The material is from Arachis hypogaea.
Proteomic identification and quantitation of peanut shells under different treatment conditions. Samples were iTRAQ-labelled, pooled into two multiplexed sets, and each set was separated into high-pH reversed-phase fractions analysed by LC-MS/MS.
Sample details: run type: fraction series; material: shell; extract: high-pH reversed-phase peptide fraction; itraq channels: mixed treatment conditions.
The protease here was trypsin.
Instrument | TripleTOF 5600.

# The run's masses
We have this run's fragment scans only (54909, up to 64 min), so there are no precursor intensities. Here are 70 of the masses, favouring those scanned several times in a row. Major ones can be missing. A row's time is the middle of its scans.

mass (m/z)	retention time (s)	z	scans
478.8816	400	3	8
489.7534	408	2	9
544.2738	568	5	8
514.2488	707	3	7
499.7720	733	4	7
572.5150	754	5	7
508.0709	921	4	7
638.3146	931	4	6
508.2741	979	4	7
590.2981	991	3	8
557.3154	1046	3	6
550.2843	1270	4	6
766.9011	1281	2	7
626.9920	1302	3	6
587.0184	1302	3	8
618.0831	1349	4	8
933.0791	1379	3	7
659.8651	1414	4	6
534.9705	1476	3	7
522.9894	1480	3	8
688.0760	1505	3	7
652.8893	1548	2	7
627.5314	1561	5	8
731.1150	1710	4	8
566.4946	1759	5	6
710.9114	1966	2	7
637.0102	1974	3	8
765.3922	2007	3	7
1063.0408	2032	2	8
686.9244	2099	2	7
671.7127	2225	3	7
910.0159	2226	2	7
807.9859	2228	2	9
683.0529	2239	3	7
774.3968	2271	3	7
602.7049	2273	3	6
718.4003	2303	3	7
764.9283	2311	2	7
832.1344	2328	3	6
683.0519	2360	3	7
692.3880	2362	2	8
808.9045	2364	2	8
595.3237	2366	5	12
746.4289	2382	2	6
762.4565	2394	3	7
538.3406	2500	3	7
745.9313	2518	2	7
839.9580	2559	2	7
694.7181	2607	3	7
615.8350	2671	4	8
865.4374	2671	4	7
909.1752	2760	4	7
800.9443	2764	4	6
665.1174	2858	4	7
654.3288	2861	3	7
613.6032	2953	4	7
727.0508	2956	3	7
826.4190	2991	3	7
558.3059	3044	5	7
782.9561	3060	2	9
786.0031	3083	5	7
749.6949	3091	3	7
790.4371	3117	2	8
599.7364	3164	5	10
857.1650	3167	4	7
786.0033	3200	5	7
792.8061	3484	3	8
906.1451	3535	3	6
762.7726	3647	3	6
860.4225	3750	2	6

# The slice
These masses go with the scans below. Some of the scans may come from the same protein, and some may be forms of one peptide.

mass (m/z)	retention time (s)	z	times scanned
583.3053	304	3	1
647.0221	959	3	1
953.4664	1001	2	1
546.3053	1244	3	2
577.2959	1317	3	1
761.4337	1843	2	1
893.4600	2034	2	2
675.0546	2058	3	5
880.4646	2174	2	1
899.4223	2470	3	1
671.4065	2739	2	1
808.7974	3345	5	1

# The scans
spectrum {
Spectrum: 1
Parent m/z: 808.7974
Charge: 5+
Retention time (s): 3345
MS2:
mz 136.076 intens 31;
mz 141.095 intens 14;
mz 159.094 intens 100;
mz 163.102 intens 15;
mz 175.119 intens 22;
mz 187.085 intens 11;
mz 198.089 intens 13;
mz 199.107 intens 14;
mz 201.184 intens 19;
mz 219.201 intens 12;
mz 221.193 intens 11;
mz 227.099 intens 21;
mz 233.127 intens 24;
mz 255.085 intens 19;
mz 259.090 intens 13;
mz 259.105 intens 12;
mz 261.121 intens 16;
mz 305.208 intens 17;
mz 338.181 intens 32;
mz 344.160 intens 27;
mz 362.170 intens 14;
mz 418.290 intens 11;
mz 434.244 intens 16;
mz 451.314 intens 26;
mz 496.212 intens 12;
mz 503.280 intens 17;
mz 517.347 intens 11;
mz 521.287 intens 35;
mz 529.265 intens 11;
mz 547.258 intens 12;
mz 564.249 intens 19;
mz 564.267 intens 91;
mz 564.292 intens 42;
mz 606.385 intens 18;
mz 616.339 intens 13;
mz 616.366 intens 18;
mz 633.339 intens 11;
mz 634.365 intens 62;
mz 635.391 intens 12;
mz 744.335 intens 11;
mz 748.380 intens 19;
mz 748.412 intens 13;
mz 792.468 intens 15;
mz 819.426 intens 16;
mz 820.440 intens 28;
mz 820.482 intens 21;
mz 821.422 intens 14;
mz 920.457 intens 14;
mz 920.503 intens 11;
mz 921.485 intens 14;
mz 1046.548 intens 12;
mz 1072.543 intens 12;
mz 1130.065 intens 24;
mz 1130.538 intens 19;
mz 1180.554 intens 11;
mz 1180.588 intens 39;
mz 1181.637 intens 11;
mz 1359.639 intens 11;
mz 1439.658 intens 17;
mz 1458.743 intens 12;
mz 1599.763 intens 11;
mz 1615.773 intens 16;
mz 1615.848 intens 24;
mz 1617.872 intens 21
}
Proposed sequence: [iTRAQ8plex]-ESLWPELDQLLRDEDDVNTVSTPYTAAIPEYR [0.90]
Ion assignments: 159.094 is imm W; 564.267 is y4; 634.365 is b3; 1180.588 is y10; 521.287 is b2; 338.181 is y2; 136.076 is imm Y; 820.440 is b4; 344.160 is int. TPY-18; 233.127 is int. PY-28; 1130.065 is b16^2; 175.119 is y1; 606.385 is a3; 616.366 is b3-18; 503.280 is b2-18; 261.121 is int. PY; 819.426 is y7; 199.107 is int. TP; 362.170 is int. TPY; 748.412 is y6; 547.258 is y4-17; 1072.543 is b15^2; 1046.548 is b6

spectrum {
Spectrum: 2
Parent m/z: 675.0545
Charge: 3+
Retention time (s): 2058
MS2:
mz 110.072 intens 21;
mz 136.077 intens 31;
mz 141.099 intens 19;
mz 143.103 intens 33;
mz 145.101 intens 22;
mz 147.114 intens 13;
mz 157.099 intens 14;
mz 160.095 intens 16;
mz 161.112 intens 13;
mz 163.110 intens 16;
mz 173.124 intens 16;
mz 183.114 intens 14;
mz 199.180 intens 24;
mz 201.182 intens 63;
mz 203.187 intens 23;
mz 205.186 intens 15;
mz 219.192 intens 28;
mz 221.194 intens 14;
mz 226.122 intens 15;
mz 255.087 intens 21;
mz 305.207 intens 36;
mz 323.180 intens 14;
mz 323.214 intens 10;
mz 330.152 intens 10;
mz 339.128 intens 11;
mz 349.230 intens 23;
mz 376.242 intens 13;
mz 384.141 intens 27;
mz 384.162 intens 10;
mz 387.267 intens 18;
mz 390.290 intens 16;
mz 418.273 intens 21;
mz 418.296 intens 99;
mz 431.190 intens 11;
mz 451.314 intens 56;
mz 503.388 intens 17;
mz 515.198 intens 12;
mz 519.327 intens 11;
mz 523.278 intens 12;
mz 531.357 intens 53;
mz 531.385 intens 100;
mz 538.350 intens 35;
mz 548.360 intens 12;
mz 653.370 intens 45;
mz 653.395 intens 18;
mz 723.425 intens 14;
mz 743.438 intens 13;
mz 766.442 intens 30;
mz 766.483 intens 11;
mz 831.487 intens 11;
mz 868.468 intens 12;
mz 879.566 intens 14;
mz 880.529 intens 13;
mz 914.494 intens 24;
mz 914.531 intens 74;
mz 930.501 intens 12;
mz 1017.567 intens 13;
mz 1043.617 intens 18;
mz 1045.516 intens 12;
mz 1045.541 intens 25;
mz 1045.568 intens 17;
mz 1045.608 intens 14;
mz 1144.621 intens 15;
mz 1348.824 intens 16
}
Proposed sequence: [iTRAQ8plex]-LLPN[Deamidated]GNMVLIDSK[iTRAQ8plex] [0.65] / [iTRAQ8plex]-LLPNGN[Deamidated]MVLIDSK[iTRAQ8plex] [0.30]
Ion assignments (first sequence): 531.385 is b2; 418.296 is b1; 914.531 is b6; 451.314 is y1; 653.370 is y3; 538.350 is y2; 1045.568 is b7; 503.388 is a2; 1144.621 is b8; 1017.567 is a7

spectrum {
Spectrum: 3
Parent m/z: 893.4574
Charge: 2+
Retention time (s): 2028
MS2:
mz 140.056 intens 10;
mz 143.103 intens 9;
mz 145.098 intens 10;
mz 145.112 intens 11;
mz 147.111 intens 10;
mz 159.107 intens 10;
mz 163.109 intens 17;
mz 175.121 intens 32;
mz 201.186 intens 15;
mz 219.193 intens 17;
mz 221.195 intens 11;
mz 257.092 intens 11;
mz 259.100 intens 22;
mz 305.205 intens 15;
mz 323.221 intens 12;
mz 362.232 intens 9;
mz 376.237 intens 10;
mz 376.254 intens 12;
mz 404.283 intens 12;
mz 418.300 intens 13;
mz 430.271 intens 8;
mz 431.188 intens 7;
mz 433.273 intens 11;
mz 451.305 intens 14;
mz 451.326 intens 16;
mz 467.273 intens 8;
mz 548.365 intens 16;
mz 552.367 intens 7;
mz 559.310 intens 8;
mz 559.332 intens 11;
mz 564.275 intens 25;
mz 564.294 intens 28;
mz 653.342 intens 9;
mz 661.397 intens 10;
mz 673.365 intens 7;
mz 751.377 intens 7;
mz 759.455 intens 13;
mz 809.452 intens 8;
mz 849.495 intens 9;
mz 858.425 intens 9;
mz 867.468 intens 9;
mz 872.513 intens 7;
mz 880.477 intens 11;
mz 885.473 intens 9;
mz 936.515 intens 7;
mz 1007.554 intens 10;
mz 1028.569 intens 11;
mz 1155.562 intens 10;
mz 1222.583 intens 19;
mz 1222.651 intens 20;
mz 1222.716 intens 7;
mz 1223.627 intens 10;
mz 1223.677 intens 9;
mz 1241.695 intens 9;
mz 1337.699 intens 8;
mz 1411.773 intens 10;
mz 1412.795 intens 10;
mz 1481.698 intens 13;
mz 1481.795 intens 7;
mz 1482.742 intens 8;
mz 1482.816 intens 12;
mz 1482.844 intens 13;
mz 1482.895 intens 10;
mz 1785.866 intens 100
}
Proposed sequence: [iTRAQ8plex]-GSN[Deamidated]GSAASAFIETLR [0.98]
Ion assignments: 175.121 is y1; 564.294 is b3; 1222.651 is y12; 1481.698 is b13-17; 1007.554 is y9; 1155.562 is b10; 362.232 is b1; 849.495 is y7; 936.515 is y8

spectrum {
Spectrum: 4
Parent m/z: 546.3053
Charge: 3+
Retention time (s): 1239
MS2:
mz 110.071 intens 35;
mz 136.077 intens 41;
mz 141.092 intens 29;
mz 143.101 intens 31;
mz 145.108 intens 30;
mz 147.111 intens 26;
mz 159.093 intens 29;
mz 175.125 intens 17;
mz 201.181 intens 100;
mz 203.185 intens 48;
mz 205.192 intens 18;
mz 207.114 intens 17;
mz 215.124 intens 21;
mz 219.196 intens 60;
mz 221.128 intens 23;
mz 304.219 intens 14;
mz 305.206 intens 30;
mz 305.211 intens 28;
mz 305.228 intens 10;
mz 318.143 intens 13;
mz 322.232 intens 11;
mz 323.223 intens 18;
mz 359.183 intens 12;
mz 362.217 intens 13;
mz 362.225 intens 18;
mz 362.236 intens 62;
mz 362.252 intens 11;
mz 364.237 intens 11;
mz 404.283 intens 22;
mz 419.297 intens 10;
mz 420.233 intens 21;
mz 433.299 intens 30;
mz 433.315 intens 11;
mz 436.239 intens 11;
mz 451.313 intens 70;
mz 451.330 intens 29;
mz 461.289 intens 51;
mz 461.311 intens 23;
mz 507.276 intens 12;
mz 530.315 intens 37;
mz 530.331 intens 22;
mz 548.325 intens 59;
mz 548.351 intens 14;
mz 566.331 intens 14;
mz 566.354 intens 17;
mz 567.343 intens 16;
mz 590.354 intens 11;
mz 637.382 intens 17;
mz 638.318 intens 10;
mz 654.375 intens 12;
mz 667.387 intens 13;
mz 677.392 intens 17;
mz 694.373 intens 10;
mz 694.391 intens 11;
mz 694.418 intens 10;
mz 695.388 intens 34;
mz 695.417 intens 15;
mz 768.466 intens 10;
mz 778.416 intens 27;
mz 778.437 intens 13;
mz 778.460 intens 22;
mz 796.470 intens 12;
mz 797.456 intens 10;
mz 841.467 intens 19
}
Proposed sequence: [iTRAQ8plex]-GVSFTFGADK[iTRAQ8plex] [0.99]
Ion assignments: 451.313 is y1; 362.236 is b1; 548.325 is b3; 305.211 is intact tag; 461.311 is b2; 530.331 is b3-18; 841.467 is y5; 566.354 is y2; 677.392 is b4-18; 637.382 is y3; 778.437 is b5-18; 433.315 is a2; 694.391 is y4

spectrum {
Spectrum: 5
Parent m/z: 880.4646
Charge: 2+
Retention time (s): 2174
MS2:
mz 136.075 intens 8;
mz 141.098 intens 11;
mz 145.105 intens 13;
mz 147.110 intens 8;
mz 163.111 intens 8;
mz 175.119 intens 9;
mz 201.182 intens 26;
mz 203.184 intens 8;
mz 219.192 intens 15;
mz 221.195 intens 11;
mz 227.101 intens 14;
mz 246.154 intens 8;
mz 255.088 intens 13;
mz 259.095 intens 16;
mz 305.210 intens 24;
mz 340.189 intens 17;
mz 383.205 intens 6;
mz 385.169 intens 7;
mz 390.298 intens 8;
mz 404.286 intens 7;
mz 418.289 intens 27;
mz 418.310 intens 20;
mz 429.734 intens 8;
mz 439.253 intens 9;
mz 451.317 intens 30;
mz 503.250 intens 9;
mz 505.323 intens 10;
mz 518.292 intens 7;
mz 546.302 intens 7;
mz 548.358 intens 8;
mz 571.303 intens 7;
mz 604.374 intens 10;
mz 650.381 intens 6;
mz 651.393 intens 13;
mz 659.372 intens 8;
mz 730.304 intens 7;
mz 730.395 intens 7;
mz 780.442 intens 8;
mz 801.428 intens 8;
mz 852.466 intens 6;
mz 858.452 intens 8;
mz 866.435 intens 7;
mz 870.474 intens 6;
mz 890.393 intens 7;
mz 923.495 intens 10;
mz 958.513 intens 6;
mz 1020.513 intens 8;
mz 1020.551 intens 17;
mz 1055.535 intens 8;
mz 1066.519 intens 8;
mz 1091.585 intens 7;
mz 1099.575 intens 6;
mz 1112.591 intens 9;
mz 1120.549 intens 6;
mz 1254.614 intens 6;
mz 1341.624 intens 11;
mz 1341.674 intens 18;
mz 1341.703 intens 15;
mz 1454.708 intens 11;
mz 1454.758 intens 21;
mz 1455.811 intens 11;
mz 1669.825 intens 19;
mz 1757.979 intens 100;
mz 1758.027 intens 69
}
Proposed sequence: [iTRAQ8plex]-ISYAPYLEETLR with an M+1 precursor [0.90]
Ion assignments: 418.289 is b1; 305.210 is intact tag; 1341.674 is y11; 1020.551 is y8; 505.323 is b2; 923.495 is y7; 175.119 is y1; 136.075 is imm Y; 390.298 is a1; 518.292 is y4; 1091.585 is y9; 650.381 is b3-18; 1254.614 is y10

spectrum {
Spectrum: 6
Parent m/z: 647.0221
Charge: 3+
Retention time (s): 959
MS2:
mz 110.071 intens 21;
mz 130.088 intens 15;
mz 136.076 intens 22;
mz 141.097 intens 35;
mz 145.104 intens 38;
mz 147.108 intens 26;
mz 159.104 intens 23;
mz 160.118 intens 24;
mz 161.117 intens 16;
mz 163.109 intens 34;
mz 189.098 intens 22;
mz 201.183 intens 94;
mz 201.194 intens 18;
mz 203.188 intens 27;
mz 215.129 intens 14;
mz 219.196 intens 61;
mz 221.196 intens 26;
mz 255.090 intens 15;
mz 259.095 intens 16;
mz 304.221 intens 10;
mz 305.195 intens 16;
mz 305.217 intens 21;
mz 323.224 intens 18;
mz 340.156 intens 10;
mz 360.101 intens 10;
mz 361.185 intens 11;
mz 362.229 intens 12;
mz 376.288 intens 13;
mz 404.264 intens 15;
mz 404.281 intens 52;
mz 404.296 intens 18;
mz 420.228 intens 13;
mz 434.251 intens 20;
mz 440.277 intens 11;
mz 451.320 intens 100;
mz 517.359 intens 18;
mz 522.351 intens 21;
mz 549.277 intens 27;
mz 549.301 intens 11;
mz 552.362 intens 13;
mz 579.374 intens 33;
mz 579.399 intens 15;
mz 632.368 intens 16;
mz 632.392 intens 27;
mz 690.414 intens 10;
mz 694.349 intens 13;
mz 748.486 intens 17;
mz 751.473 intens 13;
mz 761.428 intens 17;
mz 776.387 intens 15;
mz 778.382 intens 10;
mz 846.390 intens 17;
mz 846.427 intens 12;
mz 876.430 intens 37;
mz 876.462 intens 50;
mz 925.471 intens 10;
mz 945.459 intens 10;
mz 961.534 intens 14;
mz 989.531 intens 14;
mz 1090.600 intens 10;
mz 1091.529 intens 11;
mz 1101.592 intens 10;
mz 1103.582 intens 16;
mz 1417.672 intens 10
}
Proposed sequence: [iTRAQ8plex]-VLDEDLNEQGAK[iTRAQ8plex] [0.99]
Ion assignments: 451.320 is y1; 404.281 is b1; 876.462 is b5; 579.374 is y3; 632.392 is b3; 522.351 is y2; 517.359 is b2; 761.428 is b4; 1103.582 is b7; 989.531 is b6; 376.288 is a1; 690.414 is y4-17; 360.101 is int. DED

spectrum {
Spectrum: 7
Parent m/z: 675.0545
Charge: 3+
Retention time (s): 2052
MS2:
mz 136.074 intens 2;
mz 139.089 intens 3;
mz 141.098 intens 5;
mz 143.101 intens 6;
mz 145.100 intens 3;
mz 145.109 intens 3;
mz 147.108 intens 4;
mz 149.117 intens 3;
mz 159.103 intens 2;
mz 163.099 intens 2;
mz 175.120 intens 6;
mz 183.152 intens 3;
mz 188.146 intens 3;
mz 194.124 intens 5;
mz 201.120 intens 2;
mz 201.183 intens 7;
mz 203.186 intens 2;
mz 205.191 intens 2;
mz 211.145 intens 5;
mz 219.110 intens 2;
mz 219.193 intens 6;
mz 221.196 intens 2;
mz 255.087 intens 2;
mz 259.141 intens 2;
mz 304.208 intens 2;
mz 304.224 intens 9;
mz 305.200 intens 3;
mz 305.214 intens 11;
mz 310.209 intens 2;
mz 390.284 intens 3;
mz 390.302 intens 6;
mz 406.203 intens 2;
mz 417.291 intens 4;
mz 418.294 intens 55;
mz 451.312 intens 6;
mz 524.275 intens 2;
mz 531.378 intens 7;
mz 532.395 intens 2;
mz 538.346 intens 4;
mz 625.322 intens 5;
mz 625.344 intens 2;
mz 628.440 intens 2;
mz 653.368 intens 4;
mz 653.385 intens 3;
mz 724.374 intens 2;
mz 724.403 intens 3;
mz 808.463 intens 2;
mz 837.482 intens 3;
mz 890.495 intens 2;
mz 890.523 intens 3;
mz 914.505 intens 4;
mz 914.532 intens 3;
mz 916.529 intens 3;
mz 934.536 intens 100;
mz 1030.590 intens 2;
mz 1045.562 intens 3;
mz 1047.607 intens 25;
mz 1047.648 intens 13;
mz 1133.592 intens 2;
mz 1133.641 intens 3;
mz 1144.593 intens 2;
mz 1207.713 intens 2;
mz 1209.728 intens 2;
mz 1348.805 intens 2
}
Proposed sequence: [iTRAQ8plex]-LLPN[Deamidated]GNMVLIDSK[iTRAQ8plex] [0.80] / [iTRAQ8plex]-LLPNGN[Deamidated]MVLIDSK[iTRAQ8plex] [0.20]
Ion assignments (first sequence): 418.294 is b1; 305.214 is intact tag; 531.378 is b2; 451.312 is y1; 390.302 is a1; 538.346 is y2; 653.385 is y3; 914.532 is b6; 1045.562 is b7; 628.440 is b3

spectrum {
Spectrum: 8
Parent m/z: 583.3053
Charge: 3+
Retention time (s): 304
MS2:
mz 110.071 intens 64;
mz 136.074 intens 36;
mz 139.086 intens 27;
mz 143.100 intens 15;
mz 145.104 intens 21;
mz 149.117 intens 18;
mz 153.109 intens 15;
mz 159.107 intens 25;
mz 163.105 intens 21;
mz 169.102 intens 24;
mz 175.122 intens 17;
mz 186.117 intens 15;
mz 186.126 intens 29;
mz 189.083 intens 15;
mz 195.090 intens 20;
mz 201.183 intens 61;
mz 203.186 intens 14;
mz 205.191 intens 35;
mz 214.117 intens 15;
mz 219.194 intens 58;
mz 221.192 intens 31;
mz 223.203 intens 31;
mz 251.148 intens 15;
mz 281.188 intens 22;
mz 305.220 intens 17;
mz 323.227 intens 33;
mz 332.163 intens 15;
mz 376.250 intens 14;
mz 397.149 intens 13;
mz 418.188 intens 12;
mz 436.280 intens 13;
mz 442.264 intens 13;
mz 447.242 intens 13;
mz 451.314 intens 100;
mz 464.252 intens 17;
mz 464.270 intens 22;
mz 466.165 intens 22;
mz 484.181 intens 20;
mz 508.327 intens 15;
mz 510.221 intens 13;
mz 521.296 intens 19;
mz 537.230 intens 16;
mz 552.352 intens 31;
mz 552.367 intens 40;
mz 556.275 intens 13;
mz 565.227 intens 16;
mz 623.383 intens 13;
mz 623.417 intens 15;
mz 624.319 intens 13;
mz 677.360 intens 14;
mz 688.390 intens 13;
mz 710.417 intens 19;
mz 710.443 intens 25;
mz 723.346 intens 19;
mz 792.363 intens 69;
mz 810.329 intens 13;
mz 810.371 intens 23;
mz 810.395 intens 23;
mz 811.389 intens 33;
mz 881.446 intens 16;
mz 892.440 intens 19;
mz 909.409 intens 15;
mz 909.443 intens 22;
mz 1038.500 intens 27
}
Proposed sequence: NVIHGSDSVESATK[iTRAQ8plex] [0.99]
Ion assignments: 451.314 is y1; 792.363 is b8-18; 110.071 is imm H; 552.367 is y2; 186.126 is a2; 1038.500 is b10; 710.443 is y4; 810.371 is b8; 909.443 is b9; 464.270 is b4; 723.346 is b7; 881.446 is a9; 214.117 is b2; 397.149 is int. HGSD; 447.242 is b4-17

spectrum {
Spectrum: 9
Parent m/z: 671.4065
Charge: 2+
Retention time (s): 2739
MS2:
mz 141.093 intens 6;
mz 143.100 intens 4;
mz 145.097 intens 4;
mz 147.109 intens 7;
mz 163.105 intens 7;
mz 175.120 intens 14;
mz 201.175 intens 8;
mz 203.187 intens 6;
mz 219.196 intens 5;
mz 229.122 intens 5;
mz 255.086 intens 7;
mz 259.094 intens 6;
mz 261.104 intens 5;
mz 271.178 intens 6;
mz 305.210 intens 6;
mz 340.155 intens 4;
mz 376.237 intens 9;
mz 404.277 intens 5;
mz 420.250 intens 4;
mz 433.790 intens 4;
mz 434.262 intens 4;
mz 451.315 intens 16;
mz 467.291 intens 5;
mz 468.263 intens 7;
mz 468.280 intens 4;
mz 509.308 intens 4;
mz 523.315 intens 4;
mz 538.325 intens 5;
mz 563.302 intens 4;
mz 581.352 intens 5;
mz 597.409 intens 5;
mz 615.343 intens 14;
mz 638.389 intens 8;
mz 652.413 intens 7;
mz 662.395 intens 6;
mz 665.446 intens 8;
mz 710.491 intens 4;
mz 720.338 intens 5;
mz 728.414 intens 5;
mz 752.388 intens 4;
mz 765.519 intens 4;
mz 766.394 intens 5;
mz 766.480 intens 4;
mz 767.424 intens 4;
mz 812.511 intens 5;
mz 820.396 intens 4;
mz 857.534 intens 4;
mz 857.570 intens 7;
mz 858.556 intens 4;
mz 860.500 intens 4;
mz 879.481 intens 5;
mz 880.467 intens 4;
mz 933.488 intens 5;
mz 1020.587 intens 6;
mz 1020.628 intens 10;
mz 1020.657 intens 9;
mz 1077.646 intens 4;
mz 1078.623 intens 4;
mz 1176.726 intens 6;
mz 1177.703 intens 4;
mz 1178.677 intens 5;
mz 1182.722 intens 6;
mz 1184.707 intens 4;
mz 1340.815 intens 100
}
Proposed sequence: no peptide assigned

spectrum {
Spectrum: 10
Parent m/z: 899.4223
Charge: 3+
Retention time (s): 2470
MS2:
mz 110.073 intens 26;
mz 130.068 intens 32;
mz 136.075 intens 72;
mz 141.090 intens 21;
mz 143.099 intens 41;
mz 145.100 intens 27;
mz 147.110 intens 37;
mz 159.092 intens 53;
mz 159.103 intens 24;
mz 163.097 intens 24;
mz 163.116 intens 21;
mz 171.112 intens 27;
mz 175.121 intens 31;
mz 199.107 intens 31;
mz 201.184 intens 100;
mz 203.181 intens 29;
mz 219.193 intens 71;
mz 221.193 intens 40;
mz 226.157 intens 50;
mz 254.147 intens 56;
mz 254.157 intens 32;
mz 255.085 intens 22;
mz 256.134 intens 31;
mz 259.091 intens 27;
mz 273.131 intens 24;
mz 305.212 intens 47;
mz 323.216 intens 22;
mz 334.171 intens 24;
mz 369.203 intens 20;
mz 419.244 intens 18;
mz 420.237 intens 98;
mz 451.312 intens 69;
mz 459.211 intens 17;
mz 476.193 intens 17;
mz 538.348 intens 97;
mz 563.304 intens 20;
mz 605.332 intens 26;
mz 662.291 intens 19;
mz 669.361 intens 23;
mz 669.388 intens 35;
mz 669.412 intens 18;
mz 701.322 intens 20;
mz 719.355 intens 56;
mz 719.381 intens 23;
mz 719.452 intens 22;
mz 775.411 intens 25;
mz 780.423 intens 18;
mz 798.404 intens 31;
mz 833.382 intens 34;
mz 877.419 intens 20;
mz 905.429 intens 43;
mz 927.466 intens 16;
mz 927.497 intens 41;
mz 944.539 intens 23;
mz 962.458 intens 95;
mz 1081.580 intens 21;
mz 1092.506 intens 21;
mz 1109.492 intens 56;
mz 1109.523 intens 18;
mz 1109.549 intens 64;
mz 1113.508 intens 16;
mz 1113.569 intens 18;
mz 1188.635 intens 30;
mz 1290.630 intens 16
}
Proposed sequence: [iTRAQ8plex]-ETLAFFM[Oxidation]VATYGDGEPTDNAAR [0.50] / [iTRAQ8plex]-NGQNWGFPTYNWEEMSK[iTRAQ8plex] [0.15]
Ion assignments (first sequence): 136.075 is imm Y; 305.212 is intact tag; 175.121 is y1; 159.103 is y3^2

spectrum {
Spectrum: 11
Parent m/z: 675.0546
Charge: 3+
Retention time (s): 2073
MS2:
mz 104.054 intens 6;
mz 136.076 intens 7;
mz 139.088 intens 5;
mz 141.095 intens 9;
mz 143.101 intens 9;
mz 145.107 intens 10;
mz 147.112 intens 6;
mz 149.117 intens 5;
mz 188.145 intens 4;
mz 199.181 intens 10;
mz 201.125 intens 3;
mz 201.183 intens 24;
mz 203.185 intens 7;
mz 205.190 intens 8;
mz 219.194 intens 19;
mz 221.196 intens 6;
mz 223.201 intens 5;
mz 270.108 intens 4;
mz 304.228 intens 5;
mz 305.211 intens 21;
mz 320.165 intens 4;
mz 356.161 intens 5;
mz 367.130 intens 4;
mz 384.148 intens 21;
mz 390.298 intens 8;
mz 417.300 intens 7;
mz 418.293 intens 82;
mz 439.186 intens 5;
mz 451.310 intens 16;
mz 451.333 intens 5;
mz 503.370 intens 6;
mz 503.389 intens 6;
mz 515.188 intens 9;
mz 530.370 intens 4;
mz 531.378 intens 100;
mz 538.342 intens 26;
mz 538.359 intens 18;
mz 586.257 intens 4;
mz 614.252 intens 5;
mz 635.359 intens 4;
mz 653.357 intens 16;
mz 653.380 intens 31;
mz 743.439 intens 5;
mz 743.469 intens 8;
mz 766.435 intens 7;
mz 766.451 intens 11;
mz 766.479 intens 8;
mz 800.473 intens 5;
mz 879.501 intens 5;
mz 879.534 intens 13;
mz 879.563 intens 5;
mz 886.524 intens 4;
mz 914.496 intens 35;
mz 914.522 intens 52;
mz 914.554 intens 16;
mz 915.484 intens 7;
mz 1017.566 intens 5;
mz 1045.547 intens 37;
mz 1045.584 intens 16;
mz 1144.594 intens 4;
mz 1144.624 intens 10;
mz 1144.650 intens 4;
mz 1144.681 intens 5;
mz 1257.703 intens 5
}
Proposed sequence: [iTRAQ8plex]-LLPN[Deamidated]GNMVLIDSK[iTRAQ8plex] [0.95]
Ion assignments: 531.378 is b2; 418.293 is b1; 914.522 is b6; 653.380 is y3; 538.342 is y2; 384.148 is int. PN[Deamidated]GN; 305.211 is intact tag; 451.310 is y1; 1045.584 is b7; 879.534 is y5; 766.451 is y4; 1144.624 is b8; 515.188 is int. PN[Deamidated]GNM; 390.298 is a1; 743.469 is b4; 503.389 is a2; 104.054 is imm M; 614.252 is int. PN[Deamidated]GNMV; 1017.566 is a7; 800.473 is b5; 1257.703 is b9; 270.108 is int. PN[Deamidated]G; 635.359 is y3-18; 886.524 is a6

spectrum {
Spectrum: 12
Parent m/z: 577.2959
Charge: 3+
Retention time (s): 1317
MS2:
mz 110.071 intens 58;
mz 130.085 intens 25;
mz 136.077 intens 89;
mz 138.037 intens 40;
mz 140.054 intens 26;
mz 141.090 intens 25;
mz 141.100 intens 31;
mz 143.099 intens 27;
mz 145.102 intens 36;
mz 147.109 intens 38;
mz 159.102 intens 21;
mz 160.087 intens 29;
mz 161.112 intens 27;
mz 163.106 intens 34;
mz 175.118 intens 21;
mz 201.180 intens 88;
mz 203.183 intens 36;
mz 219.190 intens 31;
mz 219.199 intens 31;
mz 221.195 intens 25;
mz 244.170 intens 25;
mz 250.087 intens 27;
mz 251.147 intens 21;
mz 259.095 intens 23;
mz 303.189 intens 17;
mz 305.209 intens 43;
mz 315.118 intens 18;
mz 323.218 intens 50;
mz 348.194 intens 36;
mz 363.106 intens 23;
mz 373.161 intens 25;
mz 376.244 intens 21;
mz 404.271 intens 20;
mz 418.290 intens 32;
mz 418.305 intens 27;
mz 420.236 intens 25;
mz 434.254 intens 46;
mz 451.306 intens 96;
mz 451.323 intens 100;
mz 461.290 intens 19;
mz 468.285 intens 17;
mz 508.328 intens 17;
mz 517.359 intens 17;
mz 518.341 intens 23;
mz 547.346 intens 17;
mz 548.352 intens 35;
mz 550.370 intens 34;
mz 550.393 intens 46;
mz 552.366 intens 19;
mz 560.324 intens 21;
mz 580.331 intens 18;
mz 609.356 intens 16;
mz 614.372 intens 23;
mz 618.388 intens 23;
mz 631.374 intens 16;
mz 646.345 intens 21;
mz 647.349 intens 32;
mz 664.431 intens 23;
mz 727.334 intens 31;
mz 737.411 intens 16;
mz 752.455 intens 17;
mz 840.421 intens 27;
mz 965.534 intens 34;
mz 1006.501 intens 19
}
Proposed sequence: unassigned

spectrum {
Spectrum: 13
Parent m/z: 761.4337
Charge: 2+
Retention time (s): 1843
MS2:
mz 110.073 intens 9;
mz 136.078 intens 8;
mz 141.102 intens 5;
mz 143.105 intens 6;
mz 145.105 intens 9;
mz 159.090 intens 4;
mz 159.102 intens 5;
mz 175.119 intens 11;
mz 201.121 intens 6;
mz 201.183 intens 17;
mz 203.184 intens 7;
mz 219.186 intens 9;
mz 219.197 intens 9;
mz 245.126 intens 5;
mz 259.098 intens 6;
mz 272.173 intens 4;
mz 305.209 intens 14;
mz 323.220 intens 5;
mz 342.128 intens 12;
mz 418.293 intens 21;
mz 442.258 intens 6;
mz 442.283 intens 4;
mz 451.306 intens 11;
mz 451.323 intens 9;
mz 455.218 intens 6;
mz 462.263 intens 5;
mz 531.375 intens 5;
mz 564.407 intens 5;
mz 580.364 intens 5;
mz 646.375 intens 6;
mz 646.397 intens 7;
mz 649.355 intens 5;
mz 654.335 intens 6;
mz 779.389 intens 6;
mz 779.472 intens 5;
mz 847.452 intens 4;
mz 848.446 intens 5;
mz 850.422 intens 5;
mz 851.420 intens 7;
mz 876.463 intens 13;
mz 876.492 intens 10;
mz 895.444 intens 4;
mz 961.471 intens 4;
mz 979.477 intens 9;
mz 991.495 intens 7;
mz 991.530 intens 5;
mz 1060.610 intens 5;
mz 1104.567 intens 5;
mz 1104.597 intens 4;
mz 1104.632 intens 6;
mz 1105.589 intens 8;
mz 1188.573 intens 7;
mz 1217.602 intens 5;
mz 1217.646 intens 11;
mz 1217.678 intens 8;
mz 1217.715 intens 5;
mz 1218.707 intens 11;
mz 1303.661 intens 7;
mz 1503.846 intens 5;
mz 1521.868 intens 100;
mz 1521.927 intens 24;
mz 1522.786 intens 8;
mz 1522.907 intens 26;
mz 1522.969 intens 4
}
Proposed sequence: [iTRAQ8plex]-LIDTEALSLSR [0.90]
Ion assignments: 1521.868 is precursor; 418.293 is b1; 305.209 is intact tag; 876.463 is y8; 175.119 is y1; 876.492 is b5; 991.495 is y9; 646.397 is b3; 646.375 is y6; 462.263 is y4; 1104.567 is y10; 531.375 is b2; 245.126 is y2-17; 1060.610 is b7

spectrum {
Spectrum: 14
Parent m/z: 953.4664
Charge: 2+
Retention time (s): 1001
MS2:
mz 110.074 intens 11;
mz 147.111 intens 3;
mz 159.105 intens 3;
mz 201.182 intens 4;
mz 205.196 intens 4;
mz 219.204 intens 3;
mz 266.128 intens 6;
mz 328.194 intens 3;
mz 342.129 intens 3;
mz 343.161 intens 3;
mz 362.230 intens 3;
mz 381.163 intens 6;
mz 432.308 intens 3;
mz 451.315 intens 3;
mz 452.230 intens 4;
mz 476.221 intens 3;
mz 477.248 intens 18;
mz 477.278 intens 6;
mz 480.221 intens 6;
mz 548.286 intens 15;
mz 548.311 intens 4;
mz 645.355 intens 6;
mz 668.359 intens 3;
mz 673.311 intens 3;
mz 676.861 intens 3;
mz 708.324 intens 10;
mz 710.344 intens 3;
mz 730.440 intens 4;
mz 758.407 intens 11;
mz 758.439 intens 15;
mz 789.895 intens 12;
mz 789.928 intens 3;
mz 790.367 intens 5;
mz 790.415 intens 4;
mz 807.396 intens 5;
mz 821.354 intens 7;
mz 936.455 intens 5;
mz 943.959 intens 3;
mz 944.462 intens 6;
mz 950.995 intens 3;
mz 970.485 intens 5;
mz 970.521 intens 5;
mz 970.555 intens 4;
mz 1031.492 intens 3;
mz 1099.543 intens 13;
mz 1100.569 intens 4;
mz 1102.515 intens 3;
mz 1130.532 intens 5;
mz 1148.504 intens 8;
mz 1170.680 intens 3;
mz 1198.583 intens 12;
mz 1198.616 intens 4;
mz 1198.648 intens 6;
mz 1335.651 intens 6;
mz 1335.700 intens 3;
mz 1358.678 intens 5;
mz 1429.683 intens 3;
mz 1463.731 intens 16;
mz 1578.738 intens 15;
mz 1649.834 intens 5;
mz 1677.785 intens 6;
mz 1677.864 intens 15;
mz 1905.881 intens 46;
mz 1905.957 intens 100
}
Proposed sequence: no peptide assigned

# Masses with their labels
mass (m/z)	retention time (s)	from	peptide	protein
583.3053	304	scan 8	NVIHGSDSVESATK[iTRAQ8plex]	Nucleoside diphosphate kinase (Q45W80)
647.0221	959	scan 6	[iTRAQ8plex]-VLDEDLNEQGAK[iTRAQ8plex]	NADPH--cytochrome P450 reductase (A0A445BTS8)
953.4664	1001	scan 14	unknown	-
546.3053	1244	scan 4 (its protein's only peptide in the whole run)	[iTRAQ8plex]-GVSFTFGADK[iTRAQ8plex]	Serine/threonine-protein phosphatase (A0A444ZZ88) (rests on one peptide)
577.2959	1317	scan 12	unknown	-
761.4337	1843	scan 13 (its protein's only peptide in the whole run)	[iTRAQ8plex]-LIDTEALSLSR	Protein CMSS1 (A0A6B9VE79) (rests on one peptide)
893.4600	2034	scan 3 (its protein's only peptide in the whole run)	[iTRAQ8plex]-GSN[Deamidated]GSAASAFIETLR	CBS domain-containing protein (A0A444XX19) (rests on one peptide)
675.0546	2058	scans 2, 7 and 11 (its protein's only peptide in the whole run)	[iTRAQ8plex]-LLPN[Deamidated]GNMVLIDSK[iTRAQ8plex]	Bulb-type lectin domain-containing protein (A0A445CI63) (rests on one peptide)
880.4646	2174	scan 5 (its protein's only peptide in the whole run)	[iTRAQ8plex]-ISYAPYLEETLR with an M+1 precursor	Importin N-terminal domain-containing protein (A0A444WZK5) (rests on one peptide)
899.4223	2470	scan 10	[iTRAQ8plex]-ETLAFFM[Oxidation]VATYGDGEPTDNAAR (uncertain)	NADPH--cytochrome P450 reductase (A0A445BTS8), if the peptide is right
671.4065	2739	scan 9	unknown	-
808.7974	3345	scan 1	[iTRAQ8plex]-ESLWPELDQLLRDEDDVNTVSTPYTAAIPEYR	NADPH--cytochrome P450 reductase (A0A445BTS8)

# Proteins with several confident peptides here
- Scans 1 and 6: 2 peptides of NADPH--cytochrome P450 reductase (Ahy_A08g038561, A0A445BTS8). These scans cover residues 176-187 and 210-241 of its 672 residues. Scan 10 may belong here too.